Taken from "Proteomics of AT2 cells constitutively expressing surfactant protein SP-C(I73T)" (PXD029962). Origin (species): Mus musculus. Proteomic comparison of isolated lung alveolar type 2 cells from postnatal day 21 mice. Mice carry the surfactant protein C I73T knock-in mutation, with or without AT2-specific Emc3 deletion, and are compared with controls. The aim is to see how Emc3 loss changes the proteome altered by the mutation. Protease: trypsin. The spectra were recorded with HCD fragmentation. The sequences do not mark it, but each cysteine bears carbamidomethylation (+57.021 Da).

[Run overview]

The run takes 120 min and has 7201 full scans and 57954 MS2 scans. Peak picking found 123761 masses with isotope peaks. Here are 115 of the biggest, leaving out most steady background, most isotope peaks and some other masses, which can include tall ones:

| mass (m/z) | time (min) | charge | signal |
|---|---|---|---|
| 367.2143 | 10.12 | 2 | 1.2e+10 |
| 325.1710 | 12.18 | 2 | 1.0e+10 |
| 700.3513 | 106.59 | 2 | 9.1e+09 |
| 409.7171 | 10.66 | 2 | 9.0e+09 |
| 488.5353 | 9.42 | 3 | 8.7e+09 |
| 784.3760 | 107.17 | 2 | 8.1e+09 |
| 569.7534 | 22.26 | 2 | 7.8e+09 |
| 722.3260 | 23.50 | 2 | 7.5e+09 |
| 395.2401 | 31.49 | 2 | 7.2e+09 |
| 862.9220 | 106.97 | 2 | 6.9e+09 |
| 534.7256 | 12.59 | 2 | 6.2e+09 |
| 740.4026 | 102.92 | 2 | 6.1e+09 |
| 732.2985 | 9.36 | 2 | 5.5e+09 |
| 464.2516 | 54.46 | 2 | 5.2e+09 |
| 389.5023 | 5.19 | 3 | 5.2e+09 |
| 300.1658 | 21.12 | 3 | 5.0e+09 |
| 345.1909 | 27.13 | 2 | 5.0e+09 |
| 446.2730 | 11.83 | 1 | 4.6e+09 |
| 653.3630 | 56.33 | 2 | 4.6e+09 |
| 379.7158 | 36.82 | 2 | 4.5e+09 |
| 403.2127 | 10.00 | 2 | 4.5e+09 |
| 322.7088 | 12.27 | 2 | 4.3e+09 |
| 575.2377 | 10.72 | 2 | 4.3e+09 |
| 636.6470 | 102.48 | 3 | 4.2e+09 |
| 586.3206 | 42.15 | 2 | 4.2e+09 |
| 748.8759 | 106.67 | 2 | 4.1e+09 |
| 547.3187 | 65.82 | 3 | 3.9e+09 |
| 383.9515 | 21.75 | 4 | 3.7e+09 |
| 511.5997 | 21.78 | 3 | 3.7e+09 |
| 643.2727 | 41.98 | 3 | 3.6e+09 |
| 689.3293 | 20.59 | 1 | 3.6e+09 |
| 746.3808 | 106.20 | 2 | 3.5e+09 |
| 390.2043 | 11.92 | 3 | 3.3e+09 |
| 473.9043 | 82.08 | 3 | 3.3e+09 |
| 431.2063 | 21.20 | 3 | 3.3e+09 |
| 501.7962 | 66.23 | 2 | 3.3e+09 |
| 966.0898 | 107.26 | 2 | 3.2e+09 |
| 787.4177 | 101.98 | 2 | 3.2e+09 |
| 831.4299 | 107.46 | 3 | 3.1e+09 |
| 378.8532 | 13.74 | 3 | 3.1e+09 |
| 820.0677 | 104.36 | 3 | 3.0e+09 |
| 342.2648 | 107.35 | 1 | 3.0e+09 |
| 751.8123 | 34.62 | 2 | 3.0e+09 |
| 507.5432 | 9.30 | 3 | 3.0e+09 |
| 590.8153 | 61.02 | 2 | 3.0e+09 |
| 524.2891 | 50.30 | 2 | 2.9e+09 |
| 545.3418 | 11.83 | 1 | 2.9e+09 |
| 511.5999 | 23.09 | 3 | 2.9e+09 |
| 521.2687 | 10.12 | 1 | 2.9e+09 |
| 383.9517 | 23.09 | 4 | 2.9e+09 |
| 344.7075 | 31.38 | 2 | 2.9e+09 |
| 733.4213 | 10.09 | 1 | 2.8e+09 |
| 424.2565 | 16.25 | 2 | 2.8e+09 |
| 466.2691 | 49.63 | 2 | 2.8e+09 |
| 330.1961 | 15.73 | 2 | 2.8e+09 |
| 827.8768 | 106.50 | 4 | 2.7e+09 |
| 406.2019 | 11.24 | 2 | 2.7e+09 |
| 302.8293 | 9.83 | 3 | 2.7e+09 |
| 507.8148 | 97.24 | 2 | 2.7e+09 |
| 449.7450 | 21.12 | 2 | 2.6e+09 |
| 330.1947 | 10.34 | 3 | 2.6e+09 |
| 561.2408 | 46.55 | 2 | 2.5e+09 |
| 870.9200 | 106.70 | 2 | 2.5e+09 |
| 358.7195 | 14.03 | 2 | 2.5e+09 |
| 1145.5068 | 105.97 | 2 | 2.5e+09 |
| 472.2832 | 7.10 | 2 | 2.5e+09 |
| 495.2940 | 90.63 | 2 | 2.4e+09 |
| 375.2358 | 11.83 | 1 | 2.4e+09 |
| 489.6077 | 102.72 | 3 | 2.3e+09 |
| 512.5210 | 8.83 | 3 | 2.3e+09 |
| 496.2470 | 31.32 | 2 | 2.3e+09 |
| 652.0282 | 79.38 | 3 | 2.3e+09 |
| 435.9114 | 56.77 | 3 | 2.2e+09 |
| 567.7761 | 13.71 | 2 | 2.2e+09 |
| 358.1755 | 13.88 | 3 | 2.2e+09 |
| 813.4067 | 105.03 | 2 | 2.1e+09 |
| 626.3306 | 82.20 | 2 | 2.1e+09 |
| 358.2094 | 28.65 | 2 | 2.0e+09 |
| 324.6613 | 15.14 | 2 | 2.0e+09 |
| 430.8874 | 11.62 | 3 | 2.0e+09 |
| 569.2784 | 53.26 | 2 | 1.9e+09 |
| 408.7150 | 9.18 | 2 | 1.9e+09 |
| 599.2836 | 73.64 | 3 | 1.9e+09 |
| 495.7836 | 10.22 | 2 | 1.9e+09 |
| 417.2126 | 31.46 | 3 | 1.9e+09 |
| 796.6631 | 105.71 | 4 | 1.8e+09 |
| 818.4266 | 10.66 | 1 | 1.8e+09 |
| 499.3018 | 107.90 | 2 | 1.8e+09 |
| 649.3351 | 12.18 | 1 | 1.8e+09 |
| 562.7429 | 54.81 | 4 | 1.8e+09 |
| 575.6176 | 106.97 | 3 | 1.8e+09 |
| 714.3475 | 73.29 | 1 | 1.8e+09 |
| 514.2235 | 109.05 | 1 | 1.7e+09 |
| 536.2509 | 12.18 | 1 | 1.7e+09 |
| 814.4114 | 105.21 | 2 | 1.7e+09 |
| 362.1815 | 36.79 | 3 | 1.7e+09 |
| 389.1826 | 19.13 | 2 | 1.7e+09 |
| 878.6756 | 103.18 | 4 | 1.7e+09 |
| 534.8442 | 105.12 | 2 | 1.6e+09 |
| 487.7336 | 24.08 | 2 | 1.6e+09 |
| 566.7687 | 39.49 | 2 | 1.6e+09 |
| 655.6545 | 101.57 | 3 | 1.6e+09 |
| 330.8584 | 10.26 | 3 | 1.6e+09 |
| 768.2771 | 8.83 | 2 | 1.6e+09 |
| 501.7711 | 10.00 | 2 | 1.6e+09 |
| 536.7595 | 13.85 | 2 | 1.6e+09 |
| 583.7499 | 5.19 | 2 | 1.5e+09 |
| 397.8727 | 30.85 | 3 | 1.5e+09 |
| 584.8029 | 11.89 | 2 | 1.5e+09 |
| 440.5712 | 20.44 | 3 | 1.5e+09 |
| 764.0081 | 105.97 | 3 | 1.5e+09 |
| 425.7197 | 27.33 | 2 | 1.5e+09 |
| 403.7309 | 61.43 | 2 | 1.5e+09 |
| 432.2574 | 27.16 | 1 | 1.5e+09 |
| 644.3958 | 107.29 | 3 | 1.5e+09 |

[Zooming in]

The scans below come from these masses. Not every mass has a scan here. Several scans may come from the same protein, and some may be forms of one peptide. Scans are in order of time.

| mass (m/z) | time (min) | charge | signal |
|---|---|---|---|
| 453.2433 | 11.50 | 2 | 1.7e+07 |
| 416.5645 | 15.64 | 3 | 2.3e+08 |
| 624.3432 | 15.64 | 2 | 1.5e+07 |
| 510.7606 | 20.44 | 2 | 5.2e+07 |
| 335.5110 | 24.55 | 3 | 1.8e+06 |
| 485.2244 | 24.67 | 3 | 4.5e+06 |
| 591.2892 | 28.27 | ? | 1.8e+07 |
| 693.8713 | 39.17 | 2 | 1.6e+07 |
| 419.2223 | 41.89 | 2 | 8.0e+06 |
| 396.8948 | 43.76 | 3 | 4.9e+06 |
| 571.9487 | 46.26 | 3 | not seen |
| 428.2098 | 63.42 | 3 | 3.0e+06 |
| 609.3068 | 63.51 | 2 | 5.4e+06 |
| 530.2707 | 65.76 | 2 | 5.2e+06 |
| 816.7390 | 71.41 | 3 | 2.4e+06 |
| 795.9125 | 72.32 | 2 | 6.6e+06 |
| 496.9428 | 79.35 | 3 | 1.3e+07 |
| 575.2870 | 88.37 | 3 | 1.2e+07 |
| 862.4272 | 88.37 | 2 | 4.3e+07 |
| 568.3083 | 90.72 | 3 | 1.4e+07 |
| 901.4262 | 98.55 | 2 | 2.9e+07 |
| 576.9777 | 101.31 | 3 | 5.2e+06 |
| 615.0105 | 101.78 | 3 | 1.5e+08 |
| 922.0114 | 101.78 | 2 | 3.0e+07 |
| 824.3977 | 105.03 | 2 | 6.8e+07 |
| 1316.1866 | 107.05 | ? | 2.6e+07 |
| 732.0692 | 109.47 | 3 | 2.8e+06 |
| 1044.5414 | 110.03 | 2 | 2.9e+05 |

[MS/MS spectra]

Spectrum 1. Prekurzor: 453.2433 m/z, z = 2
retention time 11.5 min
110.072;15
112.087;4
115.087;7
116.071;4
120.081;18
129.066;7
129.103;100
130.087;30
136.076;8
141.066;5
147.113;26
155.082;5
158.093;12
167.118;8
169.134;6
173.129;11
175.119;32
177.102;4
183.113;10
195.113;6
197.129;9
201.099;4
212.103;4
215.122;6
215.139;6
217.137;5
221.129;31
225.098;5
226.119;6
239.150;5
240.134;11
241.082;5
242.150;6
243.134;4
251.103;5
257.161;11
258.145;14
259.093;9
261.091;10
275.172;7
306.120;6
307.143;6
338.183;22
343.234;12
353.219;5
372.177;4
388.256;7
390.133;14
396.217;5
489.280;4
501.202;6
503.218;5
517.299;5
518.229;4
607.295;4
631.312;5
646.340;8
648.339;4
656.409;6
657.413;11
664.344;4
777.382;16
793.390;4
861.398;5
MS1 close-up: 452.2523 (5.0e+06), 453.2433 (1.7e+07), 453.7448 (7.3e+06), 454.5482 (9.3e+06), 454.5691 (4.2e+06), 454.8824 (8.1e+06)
Explained peaks: 147.11 (y1) | 275.17 (y2) | 388.26 (y3) | 517.30 (y4) | 646.34 (y5) | 777.38 (y6) | 518.23 (b4) | 631.31 (b5) | 129.10 (y1-H2O) | 130.09 (y1-NH3) | 257.16 (y2-H2O) | 258.15 (y2-NH3) | 501.20 (b4-NH3) | 251.10 (b4-NH3^2) | 372.18 (internal-EEL) | 390.13 (internal-MEE) | 503.22 (internal-MEEL)
Peptide candidates:
1. KMEELQK (99%)
From: Cingulin (Cgn, P59242)

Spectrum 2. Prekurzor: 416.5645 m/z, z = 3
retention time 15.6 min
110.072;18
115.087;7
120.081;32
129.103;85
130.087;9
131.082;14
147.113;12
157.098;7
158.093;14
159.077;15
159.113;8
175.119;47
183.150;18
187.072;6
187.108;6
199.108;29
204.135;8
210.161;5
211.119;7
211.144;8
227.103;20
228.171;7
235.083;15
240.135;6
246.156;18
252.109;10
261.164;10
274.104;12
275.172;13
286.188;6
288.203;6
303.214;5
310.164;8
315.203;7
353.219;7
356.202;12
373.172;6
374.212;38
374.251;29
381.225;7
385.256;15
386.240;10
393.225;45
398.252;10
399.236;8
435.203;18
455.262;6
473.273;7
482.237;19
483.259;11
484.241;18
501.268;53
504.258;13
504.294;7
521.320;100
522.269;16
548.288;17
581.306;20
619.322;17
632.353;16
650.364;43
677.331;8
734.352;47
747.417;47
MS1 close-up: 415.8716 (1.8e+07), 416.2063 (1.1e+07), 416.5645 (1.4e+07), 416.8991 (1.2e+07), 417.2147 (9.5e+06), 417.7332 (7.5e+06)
Explained peaks: 147.11 (y1) | 303.21 (y2) | 374.25 (y3) | 521.32 (y4) | 261.16 (y4^2) | 650.36 (y5) | 747.42 (y6) | 374.21 (y6^2) | 228.17 (b2) | 315.20 (b3) | 386.24 (b4) | 501.27 (b5) | 129.10 (y1-H2O) | 130.09 (y1-NH3) | 286.19 (y2-NH3) | 504.29 (y4-NH3) | 632.35 (y5-H2O) | 210.16 (b2-H2O) | 211.14 (b2-NH3) | 483.26 (b5-H2O) | 484.24 (b5-NH3) | 473.27 (a5) | 131.08 (internal-SA-CO) | 159.08 (internal-SA) | 159.11 (internal-VS-CO) | 187.07 (internal-AD) | 187.11 (internal-VS) | 199.11 (internal-PE-CO) | 227.10 (internal-PE) | 274.10 (internal-SAD) | 373.17 (internal-VSAD) | 504.26 (internal-EFAR) | 120.08 (imm F)
Peptide candidates:
1. KVSADPEFARK (99%)
From: Carbonyl reductase [NADPH] 2 (Cbr2, P08074)

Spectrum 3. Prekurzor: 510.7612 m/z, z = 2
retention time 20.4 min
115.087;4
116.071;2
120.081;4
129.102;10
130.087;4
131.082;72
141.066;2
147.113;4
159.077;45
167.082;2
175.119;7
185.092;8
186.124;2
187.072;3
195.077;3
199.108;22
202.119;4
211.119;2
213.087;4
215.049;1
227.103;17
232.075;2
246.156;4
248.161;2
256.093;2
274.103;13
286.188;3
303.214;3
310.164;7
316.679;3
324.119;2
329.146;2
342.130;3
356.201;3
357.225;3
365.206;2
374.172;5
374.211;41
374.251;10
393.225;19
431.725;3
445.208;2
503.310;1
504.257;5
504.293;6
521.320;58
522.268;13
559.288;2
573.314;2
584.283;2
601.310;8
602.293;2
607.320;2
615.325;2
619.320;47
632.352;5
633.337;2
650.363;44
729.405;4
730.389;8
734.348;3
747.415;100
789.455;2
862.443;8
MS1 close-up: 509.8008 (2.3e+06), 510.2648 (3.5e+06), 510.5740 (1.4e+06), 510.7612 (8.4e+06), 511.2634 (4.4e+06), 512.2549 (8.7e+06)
Relative to scan 2, this peptide measures about 227.16 Da lighter. The peaks in common include scan 2's y1, y2, y3, y4, y5, y6 and y6^2. Moved by the same mass: that scan's b4 to 159.08 (b2 here), b5 to 274.10 (b3 here).
Explained peaks: 147.11 (y1) | 303.21 (y2) | 374.25 (y3) | 521.32 (y4) | 650.36 (y5) | 747.42 (y6) | 374.21 (y6^2) | 862.44 (y7) | 431.73 (y7^2) | 159.08 (b2) | 274.10 (b3) | 129.10 (y1-H2O) | 130.09 (y1-NH3) | 286.19 (y2-NH3) | 357.23 (y3-NH3) | 503.31 (y4-H2O) | 504.29 (y4-NH3) | 632.35 (y5-H2O) | 633.34 (y5-NH3) | 316.68 (y5-H2O^2) | 729.41 (y6-H2O) | 730.39 (y6-NH3) | 365.21 (y6-H2O^2) | 141.07 (b2-H2O) | 256.09 (b3-H2O) | 131.08 (a2) | 185.09 (internal-DP-CO) | 187.07 (internal-AD) | 199.11 (internal-PE-CO) | 213.09 (internal-DP) | 227.10 (internal-PE) | 324.12 (internal-DPE-H2O) | 342.13 (internal-DPE) | 374.17 (internal-PEF) | 445.21 (internal-PEFA) | 504.26 (internal-EFAR) | 601.31 (internal-PEFAR) | 120.08 (imm F)
Peptide candidates:
1. SADPEFARK (99%)
From: Carbonyl reductase [NADPH] 2 (Cbr2, P08074)

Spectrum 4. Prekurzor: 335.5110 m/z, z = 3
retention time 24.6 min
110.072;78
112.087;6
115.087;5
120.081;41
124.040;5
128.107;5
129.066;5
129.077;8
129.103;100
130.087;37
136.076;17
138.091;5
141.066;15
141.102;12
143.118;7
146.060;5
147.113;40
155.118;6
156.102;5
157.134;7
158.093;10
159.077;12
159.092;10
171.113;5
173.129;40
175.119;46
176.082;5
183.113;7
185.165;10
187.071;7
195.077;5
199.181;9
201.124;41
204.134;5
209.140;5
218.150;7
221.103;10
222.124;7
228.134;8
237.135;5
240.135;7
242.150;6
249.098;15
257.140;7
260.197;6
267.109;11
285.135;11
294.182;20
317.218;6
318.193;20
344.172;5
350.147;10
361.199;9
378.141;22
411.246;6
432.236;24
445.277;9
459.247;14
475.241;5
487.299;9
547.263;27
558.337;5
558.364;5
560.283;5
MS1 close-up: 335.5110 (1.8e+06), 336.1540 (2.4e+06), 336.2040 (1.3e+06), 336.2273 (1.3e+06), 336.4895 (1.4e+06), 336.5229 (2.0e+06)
Explained peaks: 175.12 (y1) | 361.20 (y2) | 432.24 (y3) | 547.26 (y4) | 459.25 (y7^2) | 201.12 (b2) | 158.09 (y1-NH3) | 344.17 (y2-NH3) | 183.11 (b2-H2O) | 173.13 (a2) | 112.09 (imm R-NH3) | 159.09 (imm W)
Peptide candidates:
1. SLEKDAWR (99%)
From: Cingulin (Cgn, P59242)

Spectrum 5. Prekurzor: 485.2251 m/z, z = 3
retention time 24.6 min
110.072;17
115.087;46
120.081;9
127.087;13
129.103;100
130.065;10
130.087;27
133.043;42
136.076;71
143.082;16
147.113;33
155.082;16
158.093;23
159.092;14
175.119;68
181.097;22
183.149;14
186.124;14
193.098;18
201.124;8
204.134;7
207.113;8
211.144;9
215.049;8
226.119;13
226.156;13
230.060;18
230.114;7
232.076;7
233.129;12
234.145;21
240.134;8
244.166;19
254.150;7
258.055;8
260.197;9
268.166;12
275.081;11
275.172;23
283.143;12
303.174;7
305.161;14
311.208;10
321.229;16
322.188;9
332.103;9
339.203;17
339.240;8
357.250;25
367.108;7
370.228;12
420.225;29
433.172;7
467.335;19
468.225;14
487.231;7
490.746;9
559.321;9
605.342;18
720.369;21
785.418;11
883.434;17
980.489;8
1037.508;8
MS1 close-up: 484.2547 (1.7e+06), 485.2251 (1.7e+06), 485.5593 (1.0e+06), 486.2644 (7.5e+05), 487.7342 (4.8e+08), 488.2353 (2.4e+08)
Explained peaks: 147.11 (y1) | 234.15 (y2) | 420.23 (y3) | 605.34 (y5) | 303.17 (y5^2) | 720.37 (y6) | 883.43 (y7) | 980.49 (y8) | 490.75 (y8^2) | 1037.51 (y9) | 143.08 (b2) | 129.10 (y1-H2O) | 130.09 (y1-NH3) | 115.09 (a2) | 332.10 (internal-CNG) | 433.17 (internal-GPYD) | 487.23 (internal-DGKW) | 133.04 (imm C(cam)) | 136.08 (imm Y) | 159.09 (imm W)
Peptide candidates:
1. AACNGPYDGKWSK (99%)
From: Glyoxalase domain-containing protein 4 (Glod4, Q9CPV4)

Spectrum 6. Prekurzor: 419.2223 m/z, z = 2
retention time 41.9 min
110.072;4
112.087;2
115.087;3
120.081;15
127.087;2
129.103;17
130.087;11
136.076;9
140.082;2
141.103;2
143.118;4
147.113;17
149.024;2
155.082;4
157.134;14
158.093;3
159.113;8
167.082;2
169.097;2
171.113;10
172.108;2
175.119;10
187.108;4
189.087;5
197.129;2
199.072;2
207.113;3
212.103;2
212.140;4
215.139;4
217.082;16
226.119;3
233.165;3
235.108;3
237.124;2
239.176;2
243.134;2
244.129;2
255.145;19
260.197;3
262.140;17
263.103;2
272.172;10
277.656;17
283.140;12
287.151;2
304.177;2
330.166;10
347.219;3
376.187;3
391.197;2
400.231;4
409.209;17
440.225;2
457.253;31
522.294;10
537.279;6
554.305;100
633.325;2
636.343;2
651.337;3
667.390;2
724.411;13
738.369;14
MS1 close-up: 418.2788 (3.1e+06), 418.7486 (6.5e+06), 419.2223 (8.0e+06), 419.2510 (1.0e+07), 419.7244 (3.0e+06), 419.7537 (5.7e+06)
Explained peaks: 147.11 (y1) | 262.14 (y2) | 409.21 (y3) | 522.29 (y4) | 651.34 (y5) | 738.37 (y6) | 187.11 (b2) | 129.10 (y1-H2O) | 130.09 (y1-NH3) | 244.13 (y2-H2O) | 391.20 (y3-H2O) | 633.33 (y5-H2O) | 169.10 (b2-H2O) | 159.11 (a2) | 330.17 (internal-SEL) | 376.19 (internal-LFD) | 120.08 (imm F)
Peptide candidates:
1. VSELFDK (99%)
From: Sorting nexin-6 (Snx6, Q6P8X1)
Apparently also in the isolation window: LGLPGQPR (2+), giving 171.11 (b2) | 175.12 (y1) | 272.17 (y2) | 400.23 (y3) | 457.25 (y4) | 554.31 (y5) | 667.39 (y6) | 724.41 (y7)

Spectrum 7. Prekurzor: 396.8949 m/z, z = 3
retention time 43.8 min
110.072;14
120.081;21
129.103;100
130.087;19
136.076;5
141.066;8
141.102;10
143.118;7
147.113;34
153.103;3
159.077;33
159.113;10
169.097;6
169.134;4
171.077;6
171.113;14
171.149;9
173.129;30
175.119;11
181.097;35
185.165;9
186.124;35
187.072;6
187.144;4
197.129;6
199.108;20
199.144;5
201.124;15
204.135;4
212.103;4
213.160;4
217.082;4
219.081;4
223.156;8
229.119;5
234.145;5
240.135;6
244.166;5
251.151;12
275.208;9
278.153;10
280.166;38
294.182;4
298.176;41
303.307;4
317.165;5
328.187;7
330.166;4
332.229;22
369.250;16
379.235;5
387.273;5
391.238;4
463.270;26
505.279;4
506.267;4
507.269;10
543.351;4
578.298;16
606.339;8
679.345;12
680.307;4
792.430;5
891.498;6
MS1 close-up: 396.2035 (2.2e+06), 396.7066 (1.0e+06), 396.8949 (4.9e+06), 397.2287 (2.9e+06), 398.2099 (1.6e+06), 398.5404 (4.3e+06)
Explained peaks: 147.11 (y1) | 275.21 (y2) | 332.23 (y3) | 463.27 (y4) | 578.30 (y5) | 679.35 (y6) | 792.43 (y7) | 891.50 (y8) | 199.11 (b2) | 298.18 (b3) | 129.10 (y1-H2O) | 130.09 (y1-NH3) | 181.10 (b2-H2O) | 280.17 (b3-H2O) | 379.24 (b4-H2O) | 171.11 (a2) | 317.17 (internal-MGK) | 330.17 (internal-LTD)
Peptide candidates:
1. PTVVLTDMGKK (99%)
From: Carbonyl reductase [NADPH] 2 (Cbr2, P08074)

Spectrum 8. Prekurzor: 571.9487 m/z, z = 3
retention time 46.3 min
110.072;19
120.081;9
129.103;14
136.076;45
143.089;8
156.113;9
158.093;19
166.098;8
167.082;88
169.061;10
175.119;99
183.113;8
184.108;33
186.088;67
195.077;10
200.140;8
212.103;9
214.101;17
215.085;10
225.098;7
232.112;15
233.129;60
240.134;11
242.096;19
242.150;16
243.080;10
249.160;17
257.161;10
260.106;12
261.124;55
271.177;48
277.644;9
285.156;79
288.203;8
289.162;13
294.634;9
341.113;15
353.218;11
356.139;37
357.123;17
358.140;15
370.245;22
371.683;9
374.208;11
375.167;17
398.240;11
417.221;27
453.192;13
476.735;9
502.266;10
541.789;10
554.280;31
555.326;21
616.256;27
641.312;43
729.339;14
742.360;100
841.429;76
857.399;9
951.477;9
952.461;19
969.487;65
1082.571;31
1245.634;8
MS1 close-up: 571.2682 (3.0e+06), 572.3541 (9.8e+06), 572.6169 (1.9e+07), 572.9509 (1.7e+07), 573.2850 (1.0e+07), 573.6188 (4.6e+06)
Explained peaks: none
Peptide candidates: none found

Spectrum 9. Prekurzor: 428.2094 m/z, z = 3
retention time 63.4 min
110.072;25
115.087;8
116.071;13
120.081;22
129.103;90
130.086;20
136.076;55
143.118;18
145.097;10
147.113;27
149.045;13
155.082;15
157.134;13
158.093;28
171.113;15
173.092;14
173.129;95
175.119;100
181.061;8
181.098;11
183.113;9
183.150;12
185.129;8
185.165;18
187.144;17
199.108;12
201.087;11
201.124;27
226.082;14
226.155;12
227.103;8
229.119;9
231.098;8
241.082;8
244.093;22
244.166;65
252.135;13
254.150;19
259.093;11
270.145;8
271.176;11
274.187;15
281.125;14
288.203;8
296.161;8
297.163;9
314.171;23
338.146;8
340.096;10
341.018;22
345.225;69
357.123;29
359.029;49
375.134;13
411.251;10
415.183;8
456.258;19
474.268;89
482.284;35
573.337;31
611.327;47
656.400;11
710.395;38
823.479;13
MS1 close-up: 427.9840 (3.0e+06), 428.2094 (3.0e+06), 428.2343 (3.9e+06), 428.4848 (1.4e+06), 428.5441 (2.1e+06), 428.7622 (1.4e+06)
Explained peaks: 175.12 (y1) | 288.20 (y2) | 345.23 (y3) | 474.27 (y4) | 573.34 (y5) | 244.09 (b2) | 375.13 (b3) | 158.09 (y1-NH3) | 271.18 (y2-NH3) | 456.26 (y4-H2O) | 226.08 (b2-H2O) | 357.12 (b3-H2O) | 136.08 (imm Y)
Peptide candidates:
1. ENMAYTVEGIR (99%)
From: Cytochrome b-c1 complex subunit 2, mitochondrial (Uqcrc2, Q9DB77)

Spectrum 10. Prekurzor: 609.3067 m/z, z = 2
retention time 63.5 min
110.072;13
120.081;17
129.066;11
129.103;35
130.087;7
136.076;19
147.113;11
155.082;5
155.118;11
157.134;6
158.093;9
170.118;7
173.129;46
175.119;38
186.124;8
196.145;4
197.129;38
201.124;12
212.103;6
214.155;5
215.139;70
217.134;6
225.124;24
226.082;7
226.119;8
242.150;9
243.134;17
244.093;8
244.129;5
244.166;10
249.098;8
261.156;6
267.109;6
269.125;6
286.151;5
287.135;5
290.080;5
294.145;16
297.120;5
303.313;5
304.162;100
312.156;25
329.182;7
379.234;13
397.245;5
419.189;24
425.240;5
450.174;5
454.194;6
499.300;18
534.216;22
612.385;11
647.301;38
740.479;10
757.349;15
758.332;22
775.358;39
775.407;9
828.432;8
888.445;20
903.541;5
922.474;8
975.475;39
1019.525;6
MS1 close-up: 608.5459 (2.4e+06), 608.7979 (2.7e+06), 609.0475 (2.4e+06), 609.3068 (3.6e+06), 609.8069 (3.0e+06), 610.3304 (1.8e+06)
Explained peaks: 175.12 (y1) | 304.16 (y2) | 419.19 (y3) | 534.22 (y4) | 647.30 (y5) | 775.36 (y6) | 888.45 (y7) | 975.48 (y8) | 243.13 (b2) | 158.09 (y1-NH3) | 286.15 (y2-H2O) | 287.14 (y2-NH3) | 757.35 (y6-H2O) | 758.33 (y6-NH3) | 225.12 (b2-H2O) | 312.16 (b3-H2O) | 425.24 (b4-H2O) | 215.14 (a2) | 173.13 (internal-LS-CO) | 201.12 (internal-LS) | 214.16 (internal-IQ-CO) | 242.15 (internal-IQ) | 329.18 (internal-SIQ)
Peptide candidates:
1. ELSIQIDDER (99%)
From: Cingulin (Cgn, P59242)

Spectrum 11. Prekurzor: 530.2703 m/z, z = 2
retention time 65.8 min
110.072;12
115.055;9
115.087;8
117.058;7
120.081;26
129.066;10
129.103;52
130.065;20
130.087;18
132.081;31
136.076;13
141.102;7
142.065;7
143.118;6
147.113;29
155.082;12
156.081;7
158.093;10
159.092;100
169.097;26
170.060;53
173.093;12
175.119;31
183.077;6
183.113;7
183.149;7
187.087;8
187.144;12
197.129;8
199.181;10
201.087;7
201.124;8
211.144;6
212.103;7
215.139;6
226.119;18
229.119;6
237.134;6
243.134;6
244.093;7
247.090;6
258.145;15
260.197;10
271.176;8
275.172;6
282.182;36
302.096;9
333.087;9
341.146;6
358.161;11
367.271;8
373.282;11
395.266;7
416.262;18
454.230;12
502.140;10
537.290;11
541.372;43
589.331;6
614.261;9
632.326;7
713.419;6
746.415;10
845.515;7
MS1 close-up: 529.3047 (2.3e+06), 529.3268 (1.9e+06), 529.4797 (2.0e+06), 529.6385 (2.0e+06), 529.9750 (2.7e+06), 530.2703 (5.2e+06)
Explained peaks: 147.11 (y1) | 260.20 (y2) | 373.28 (y3) | 541.37 (y5) | 713.42 (y7) | 129.10 (y1-H2O) | 130.09 (y1-NH3) | 282.18 (internal-PAL) | 333.09 (internal-CGD) | 341.15 (internal-GDPA) | 395.27 (internal-PALL) | 159.09 (imm W)
Peptide candidates:
1. WCGDPALLK (99%)
From: E3 ubiquitin-protein ligase UBR1 (Ubr1, O70481)

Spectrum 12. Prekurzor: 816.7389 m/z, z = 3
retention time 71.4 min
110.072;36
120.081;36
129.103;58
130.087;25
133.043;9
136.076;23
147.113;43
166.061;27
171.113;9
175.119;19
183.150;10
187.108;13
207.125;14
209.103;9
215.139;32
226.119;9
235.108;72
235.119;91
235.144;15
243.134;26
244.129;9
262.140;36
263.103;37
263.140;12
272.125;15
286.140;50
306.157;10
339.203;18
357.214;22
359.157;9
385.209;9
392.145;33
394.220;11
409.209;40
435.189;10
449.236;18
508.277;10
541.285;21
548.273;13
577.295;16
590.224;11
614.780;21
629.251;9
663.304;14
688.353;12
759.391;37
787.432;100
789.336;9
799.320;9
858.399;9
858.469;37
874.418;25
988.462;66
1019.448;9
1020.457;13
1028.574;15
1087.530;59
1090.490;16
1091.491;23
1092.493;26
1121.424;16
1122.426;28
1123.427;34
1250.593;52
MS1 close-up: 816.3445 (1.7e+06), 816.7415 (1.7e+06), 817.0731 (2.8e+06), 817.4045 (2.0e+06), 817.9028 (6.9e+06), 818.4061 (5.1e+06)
Explained peaks: 147.11 (y1) | 449.24 (y4) | 577.30 (y5) | 787.43 (y7) | 394.22 (y7^2) | 858.47 (y8) | 1028.57 (y10) | 263.10 (b2) | 392.15 (b3) | 129.10 (y1-H2O) | 130.09 (y1-NH3) | 858.40 (b7-H2O) | 235.11 (a2) | 339.20 (internal-PLQ) | 357.21 (internal-VEK) | 120.08 (imm F)
Peptide candidates:
1. DFEVEKQNTEEAGLAPLQNSTK (90%)
From: Cell division cycle protein 16 homolog (Cdc16, Q8R349)

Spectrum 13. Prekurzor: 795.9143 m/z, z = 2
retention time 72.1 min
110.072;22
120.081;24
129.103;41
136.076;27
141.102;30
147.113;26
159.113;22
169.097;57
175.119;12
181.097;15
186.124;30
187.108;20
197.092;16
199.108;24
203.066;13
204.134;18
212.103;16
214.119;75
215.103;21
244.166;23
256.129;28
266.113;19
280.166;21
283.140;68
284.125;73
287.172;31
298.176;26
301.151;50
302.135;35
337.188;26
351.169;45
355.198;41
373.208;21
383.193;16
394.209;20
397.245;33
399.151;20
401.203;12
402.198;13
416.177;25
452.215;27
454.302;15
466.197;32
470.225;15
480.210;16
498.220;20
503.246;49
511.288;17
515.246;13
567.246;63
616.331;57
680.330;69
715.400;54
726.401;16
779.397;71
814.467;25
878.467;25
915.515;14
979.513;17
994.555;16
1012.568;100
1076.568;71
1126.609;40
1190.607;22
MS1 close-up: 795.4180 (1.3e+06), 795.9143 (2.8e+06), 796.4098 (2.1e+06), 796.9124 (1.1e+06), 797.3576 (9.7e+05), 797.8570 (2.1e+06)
Explained peaks: none
Peptide candidates: no reliable match

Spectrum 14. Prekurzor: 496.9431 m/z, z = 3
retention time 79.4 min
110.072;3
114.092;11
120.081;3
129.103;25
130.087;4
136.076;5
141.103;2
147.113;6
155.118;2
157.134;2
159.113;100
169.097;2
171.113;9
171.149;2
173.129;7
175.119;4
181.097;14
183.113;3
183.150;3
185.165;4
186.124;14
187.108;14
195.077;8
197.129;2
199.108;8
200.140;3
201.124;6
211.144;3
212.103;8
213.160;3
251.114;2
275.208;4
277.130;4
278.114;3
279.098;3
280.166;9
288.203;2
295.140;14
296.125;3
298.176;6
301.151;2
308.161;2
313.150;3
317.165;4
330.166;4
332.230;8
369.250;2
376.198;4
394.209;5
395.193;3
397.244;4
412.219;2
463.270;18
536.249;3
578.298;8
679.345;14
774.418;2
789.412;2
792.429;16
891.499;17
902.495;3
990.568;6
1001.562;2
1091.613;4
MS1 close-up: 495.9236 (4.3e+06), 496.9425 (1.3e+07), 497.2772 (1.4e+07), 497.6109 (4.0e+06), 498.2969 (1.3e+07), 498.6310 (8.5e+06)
Relative to scan 7, the neutral mass is about 300.14 Da heavier. The peaks in common include that scan's y1, y2, y3, y4, y5, y6, y7 and y8.
Explained peaks: 147.11 (y1) | 275.21 (y2) | 332.23 (y3) | 463.27 (y4) | 578.30 (y5) | 679.35 (y6) | 792.43 (y7) | 891.50 (y8) | 990.57 (y9) | 1091.61 (y10) | 187.11 (b2) | 301.15 (b3) | 129.10 (y1-H2O) | 130.09 (y1-NH3) | 774.42 (y7-H2O) | 169.10 (b2-H2O) | 159.11 (a2) | 171.11 (internal-PT-CO) | 173.13 (internal-TV-CO) | 181.10 (internal-PT-H2O) | 183.11 (internal-TV-H2O) | 185.17 (internal-VL-CO) | 186.12 (internal-GK) | 199.11 (internal-PT) | 201.12 (internal-TV) | 212.10 (internal-NP) | 213.16 (internal-VL) | 280.17 (internal-PTV-H2O) | 295.14 (internal-NPT-H2O) | 298.18 (internal-PTV) | 313.15 (internal-NPT) | 317.17 (internal-MGK) | 330.17 (internal-LTD) | 397.24 (internal-PTVV) | 412.22 (internal-VNPT)
Peptide candidates:
1. SVNPTVVLTDMGKK (99%)
From: Carbonyl reductase [NADPH] 2 (Cbr2, P08074)

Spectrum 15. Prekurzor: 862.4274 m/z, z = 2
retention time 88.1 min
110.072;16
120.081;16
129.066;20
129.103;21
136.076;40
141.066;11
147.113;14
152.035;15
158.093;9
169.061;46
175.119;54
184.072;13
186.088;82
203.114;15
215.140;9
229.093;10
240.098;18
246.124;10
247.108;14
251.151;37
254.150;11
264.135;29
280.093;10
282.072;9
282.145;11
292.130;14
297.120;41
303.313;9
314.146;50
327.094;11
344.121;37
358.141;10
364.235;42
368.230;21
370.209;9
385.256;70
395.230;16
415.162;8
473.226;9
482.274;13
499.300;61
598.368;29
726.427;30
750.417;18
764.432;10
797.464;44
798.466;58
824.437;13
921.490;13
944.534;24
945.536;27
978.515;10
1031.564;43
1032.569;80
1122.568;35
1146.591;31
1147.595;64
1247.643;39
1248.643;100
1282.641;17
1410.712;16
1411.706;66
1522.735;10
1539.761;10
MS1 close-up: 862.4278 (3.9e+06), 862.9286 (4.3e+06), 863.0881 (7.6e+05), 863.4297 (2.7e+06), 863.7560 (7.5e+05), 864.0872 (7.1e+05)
Explained peaks: 175.12 (y1) | 385.26 (y3) | 499.30 (y4) | 598.37 (y5) | 726.43 (y6) | 797.46 (y7) | 944.53 (y8) | 1031.56 (y9) | 1146.59 (y10) | 1247.64 (y11) | 1410.71 (y12) | 186.09 (b2) | 314.15 (b3) | 368.23 (y3-NH3) | 482.27 (y4-NH3) | 169.06 (b2-NH3) | 297.12 (b3-NH3) | 158.09 (a2) | 264.14 (internal-QY-CO) | 292.13 (internal-QY) | 120.08 (imm F) | 136.08 (imm Y) | 945.54 (y8 iso1)
Peptide candidates:
1. GQQYTDSFAQVNPLR (99%)
From: Glutathione S-transferase theta-3 (Gstt3, Q99L20)

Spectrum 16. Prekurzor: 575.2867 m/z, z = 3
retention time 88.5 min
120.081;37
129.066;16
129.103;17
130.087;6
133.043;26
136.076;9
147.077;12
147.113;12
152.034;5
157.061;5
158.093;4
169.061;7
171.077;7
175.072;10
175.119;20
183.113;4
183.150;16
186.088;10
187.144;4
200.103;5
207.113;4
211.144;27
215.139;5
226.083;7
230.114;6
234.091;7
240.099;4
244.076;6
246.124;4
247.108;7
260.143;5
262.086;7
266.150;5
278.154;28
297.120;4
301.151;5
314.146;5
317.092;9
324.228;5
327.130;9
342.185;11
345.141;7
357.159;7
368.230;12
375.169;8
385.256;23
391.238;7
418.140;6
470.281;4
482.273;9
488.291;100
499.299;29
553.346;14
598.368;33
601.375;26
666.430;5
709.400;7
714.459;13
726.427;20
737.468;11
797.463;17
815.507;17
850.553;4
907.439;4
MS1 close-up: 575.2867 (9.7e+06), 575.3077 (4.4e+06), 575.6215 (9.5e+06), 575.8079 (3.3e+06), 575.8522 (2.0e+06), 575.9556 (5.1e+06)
The same neutral mass as scan 15, in a different charge state and at about the same time. Shared peaks include that scan's b2, b3, y1, y3, y4, y5, y6 and y7.
Explained peaks: 175.12 (y1) | 385.26 (y3) | 499.30 (y4) | 598.37 (y5) | 726.43 (y6) | 797.46 (y7) | 186.09 (b2) | 314.15 (b3) | 368.23 (y3-NH3) | 482.27 (y4-NH3) | 709.40 (y6-NH3) | 169.06 (b2-NH3) | 297.12 (b3-NH3) | 158.09 (a2) | 120.08 (imm F) | 136.08 (imm Y)
Peptide candidates:
1. GQQYTDSFAQVNPLR (99%)
From: Glutathione S-transferase theta-3 (Gstt3, Q99L20)
Apparently also in the isolation window: SSCTIIPLMK (2+), giving 147.11 (y1) | 175.07 (b2) | 278.15 (y2) | 391.24 (y3) | 488.29 (y4) | 601.38 (y5) | 714.46 (y6) | 815.51 (y7)

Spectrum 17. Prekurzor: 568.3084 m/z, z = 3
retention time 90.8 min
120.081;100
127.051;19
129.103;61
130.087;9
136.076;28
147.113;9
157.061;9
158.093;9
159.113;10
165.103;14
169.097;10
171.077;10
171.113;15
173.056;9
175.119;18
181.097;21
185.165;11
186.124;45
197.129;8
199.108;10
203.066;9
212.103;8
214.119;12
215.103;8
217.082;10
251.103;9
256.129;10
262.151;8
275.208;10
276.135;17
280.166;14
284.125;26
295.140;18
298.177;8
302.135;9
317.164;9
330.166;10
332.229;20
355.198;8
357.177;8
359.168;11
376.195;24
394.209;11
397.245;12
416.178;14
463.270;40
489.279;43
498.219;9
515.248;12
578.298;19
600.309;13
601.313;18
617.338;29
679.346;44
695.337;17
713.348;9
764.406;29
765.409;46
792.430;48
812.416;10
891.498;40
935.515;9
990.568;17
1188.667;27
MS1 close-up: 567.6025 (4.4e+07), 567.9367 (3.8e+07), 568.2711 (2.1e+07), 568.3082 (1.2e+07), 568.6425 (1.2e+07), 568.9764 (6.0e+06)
Relative to scan 14, this peptide measures about 214.10 Da heavier. Shared peaks include scan 14's y2, y3, y4, y5, y6, y7, y8 and y9. Moved by the same mass: scan 14's b3 to 515.25 (b5 here).
Explained peaks: 147.11 (y1) | 275.21 (y2) | 332.23 (y3) | 463.27 (y4) | 578.30 (y5) | 679.35 (y6) | 792.43 (y7) | 891.50 (y8) | 990.57 (y9) | 1188.67 (y11) | 215.10 (b2) | 302.14 (b3) | 515.25 (b5) | 713.35 (b7) | 812.42 (b8) | 129.10 (y1-H2O) | 130.09 (y1-NH3) | 284.13 (b3-H2O) | 498.22 (b5-NH3) | 695.34 (b7-H2O) | 280.17 (internal-PTV-H2O) | 298.18 (internal-PTV) | 317.16 (internal-MGK) | 330.17 (internal-LTD) | 397.25 (internal-PTVV) | 416.18 (internal-N(deam)SVN)
Peptide candidates:
1. VN(deam)SVNPTVVLTDMGKK (95%)
From: Carbonyl reductase [NADPH] 2 (Cbr2, P08074)

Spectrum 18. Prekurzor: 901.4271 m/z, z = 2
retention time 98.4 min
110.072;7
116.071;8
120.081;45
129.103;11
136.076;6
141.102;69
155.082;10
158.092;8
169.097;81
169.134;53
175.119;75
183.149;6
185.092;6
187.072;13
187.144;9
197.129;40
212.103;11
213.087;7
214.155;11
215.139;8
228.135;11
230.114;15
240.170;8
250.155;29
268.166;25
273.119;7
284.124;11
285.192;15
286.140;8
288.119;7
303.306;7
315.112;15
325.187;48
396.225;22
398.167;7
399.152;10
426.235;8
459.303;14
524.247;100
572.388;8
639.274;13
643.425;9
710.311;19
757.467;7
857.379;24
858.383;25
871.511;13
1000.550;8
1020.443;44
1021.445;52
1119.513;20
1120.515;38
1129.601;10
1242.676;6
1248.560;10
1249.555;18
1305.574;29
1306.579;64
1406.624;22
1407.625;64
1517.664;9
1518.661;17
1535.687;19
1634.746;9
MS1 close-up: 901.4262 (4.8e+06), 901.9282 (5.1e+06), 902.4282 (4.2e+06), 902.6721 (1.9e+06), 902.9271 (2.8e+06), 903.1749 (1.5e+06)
Explained peaks: 175.12 (y1) | 524.25 (y4) | 639.27 (y5) | 710.31 (y6) | 857.38 (y7) | 1020.44 (y8) | 1119.51 (y9) | 1248.56 (y10) | 1305.57 (y11) | 1406.62 (y12) | 169.10 (b2) | 268.17 (b3) | 396.23 (b4) | 158.09 (y1-NH3) | 273.12 (y2-NH3) | 1517.66 (y13-NH3) | 250.16 (b3-H2O) | 141.10 (a2) | 240.17 (a3) | 169.13 (internal-PV-CO) | 187.07 (internal-GE) | 197.13 (internal-PV) | 212.10 (internal-QT-H2O) | 228.14 (internal-VQ) | 230.11 (internal-QT) | 286.14 (internal-GEV) | 288.12 (internal-TGE) | 325.19 (internal-PVQ) | 426.24 (internal-PVQT) | 120.08 (imm F) | 136.08 (imm Y) | 858.38 (y7 iso1) | 1021.45 (y8 iso1)
Peptide candidates:
1. APVQTGEVYFADSFDR (75%)

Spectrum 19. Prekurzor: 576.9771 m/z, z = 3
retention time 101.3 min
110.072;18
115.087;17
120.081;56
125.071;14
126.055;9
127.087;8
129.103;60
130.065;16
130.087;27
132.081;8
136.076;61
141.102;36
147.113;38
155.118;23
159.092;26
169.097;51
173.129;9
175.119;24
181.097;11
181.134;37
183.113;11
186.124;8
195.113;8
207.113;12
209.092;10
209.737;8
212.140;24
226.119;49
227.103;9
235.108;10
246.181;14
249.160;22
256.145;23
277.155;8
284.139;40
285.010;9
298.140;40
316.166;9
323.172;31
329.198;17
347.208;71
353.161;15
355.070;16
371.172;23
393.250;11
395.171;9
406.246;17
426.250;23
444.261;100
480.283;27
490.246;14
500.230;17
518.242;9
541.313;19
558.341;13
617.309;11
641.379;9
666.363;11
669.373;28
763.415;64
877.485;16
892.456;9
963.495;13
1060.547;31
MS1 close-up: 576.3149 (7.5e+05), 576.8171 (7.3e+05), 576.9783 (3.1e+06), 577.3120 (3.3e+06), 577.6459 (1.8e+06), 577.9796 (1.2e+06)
Explained peaks: none
Peptide candidates: unidentified

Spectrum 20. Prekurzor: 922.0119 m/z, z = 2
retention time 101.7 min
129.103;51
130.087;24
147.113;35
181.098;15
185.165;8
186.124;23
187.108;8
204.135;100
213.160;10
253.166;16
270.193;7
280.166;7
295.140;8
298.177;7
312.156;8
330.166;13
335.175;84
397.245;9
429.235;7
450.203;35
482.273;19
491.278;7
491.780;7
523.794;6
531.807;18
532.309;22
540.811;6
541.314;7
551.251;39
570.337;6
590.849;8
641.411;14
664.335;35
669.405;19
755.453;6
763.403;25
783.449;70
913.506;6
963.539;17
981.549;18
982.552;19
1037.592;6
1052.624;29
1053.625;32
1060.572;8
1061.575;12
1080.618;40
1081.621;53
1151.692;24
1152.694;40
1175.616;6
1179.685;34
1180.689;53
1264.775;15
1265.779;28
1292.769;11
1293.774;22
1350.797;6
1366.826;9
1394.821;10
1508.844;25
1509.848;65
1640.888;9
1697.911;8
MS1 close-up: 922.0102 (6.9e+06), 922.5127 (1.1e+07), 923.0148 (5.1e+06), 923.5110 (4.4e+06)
Explained peaks: 147.11 (y1) | 204.14 (y2) | 335.18 (y3) | 450.20 (y4) | 551.25 (y5) | 664.34 (y6) | 763.40 (y7) | 1060.57 (y10) | 270.19 (b2) | 570.34 (b5) | 669.41 (b6) | 783.45 (b7) | 981.55 (b9) | 491.28 (b9^2) | 1080.62 (b10) | 540.81 (b10^2) | 1179.69 (b11) | 1292.77 (b12) | 1508.84 (b14) | 129.10 (y1-H2O) | 130.09 (y1-NH3) | 186.12 (y2-H2O) | 187.11 (y2-NH3) | 253.17 (b2-NH3) | 963.54 (b9-H2O) | 482.27 (b9-H2O^2) | 531.81 (b10-H2O^2) | 641.41 (a6) | 755.45 (a7) | 1052.62 (a10) | 1151.69 (a11) | 1264.78 (a12) | 185.17 (internal-VL-CO) | 213.16 (internal-VL) | 280.17 (internal-PTV-H2O) | 298.18 (internal-PTV) | 312.16 (internal-LTD-H2O) | 330.17 (internal-LTD) | 397.25 (internal-PTVV) | 429.24 (internal-VLTD) | 491.78 (b9^2 iso1) | 532.31 (b10-H2O^2 iso1) | 541.31 (b10^2 iso1) | 982.55 (b9 iso1) | 1053.63 (a10 iso1) | 1081.62 (b10 iso1)
Peptide candidates:
1. IRVNSVNPTVVLTDMGK (99%)
From: Carbonyl reductase [NADPH] 2 (Cbr2, P08074)

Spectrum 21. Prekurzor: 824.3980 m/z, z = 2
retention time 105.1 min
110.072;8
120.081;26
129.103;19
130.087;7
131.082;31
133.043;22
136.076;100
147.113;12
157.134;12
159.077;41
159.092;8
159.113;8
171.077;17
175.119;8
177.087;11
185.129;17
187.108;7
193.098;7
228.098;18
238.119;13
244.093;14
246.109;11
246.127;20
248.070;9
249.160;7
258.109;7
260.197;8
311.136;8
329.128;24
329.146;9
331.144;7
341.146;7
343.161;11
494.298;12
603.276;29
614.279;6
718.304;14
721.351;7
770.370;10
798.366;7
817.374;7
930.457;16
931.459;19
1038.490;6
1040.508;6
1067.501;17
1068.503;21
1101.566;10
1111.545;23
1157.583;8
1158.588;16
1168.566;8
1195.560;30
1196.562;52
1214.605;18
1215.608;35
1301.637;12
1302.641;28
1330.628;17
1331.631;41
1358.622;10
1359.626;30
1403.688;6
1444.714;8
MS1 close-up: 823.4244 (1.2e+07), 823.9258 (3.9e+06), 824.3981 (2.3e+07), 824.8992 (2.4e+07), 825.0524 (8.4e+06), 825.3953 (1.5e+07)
Explained peaks: 177.09 (y2) | 718.30 (y7) | 817.37 (y8) | 930.46 (y9) | 1157.58 (y12) | 1214.61 (y13) | 1301.64 (y14) | 159.08 (b2) | 246.11 (b3) | 1067.50 (b12) | 1195.56 (b14) | 1358.62 (b15) | 228.10 (b3-H2O) | 329.15 (b4-H2O) | 131.08 (a2) | 1330.63 (a15) | 136.08 (imm Y) | 931.46 (y9 iso1) | 1068.50 (b12 iso1)
Peptide candidates:
1. SASTSGGGILVDAGYLAS + a sodium ion in place of a proton (+21.982 Da) (site open) (90%)
From: Carbonyl reductase [NADPH] 2 (Cbr2, P08074)

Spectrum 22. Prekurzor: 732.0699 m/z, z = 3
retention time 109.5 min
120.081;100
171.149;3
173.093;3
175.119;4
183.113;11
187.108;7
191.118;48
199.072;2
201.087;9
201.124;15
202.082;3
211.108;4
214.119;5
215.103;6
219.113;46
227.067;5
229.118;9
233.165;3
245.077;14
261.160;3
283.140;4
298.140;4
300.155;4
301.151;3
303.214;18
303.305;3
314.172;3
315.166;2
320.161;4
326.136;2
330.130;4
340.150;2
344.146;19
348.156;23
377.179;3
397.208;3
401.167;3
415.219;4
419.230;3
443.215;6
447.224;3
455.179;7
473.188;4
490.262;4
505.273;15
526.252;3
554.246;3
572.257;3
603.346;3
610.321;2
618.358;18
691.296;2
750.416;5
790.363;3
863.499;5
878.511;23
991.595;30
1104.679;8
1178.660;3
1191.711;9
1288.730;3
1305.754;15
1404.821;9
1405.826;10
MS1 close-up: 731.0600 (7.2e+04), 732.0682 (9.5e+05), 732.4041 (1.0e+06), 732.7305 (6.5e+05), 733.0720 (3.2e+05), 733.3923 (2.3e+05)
Explained peaks: none
Peptide candidates: no peptide assigned

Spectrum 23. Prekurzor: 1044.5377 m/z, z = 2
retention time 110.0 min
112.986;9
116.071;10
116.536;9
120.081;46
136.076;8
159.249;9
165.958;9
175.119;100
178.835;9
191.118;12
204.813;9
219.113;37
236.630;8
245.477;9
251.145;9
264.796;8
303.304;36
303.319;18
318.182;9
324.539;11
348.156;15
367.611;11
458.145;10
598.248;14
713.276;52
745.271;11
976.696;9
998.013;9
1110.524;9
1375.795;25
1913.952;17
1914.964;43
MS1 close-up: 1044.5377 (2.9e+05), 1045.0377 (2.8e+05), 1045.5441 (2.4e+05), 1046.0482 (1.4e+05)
Explained peaks: 175.12 (y1) | 1375.80 (y12) | 219.11 (b2) | 348.16 (b3) | 598.25 (b5) | 713.28 (b6) | 1913.95 (b17) | 191.12 (a2) | 120.08 (imm F)
Peptide candidates:
1. FAEVEDVVNSILFLLSDR + a sodium ion in place of a proton (+21.982 Da) (site open) (40%)
From: Carbonyl reductase [NADPH] 2 (Cbr2, P08074), if the peptide is right

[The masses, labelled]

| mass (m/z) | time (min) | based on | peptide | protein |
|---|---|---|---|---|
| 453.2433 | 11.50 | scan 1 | KMEELQK | Cgn |
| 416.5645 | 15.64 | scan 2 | KVSADPEFARK | Cbr2 |
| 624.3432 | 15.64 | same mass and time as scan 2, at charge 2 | KVSADPEFARK | Cbr2 |
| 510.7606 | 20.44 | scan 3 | SADPEFARK | Cbr2 |
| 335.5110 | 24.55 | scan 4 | SLEKDAWR | Cgn |
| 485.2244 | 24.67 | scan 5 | AACNGPYDGKWSK | Glod4 |
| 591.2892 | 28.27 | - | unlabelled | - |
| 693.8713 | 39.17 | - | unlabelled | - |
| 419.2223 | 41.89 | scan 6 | VSELFDK | Snx6 |
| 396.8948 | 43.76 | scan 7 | PTVVLTDMGKK | Cbr2 |
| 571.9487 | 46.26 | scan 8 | unlabelled | - |
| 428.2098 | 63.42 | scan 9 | ENMAYTVEGIR | Uqcrc2 |
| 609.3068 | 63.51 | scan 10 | ELSIQIDDER | Cgn |
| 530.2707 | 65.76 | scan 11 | WCGDPALLK | Ubr1 |
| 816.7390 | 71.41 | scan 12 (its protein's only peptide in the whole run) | DFEVEKQNTEEAGLAPLQNSTK | Cdc16 (rests on one peptide) |
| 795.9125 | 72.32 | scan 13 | unlabelled | - |
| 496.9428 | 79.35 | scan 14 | SVNPTVVLTDMGKK | Cbr2 |
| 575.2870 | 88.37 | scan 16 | GQQYTDSFAQVNPLR | Gstt3 |
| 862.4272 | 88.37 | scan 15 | GQQYTDSFAQVNPLR | Gstt3 |
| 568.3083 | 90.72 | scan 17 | VN(deam)SVNPTVVLTDMGKK | Cbr2 |
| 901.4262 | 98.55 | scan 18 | APVQTGEVYFADSFDR (uncertain) | - |
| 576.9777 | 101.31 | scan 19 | unlabelled | - |
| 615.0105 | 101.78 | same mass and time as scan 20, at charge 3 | IRVNSVNPTVVLTDMGK | Cbr2 |
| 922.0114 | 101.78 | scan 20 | IRVNSVNPTVVLTDMGK | Cbr2 |
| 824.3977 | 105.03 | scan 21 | SASTSGGGILVDAGYLAS and a sodium ion in place of a proton (+21.982 Da), position not fixed by the fragments | Cbr2 |
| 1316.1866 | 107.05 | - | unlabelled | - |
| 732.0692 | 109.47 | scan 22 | unlabelled | - |
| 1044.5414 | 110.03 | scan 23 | FAEVEDVVNSILFLLSDR plus a sodium ion in place of a proton (+21.982 Da), site not determined (only a guess) | Cbr2, if the peptide is right |

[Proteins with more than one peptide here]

- Scans 1, 4 and 10: 3 peptides of Cingulin (Cgn, P59242). These scans cover residues 355-361, 1072-1081 and 1139-1146 of its 1191 residues.
- Scans 2, 3, 7, 14, 17, 20 and 21: 7 peptides of Carbonyl reductase [NADPH] 2 (Cbr2, P08074). These scans cover residues 172-199 and 227-244 of its 244 residues. Scan 23 may belong here too.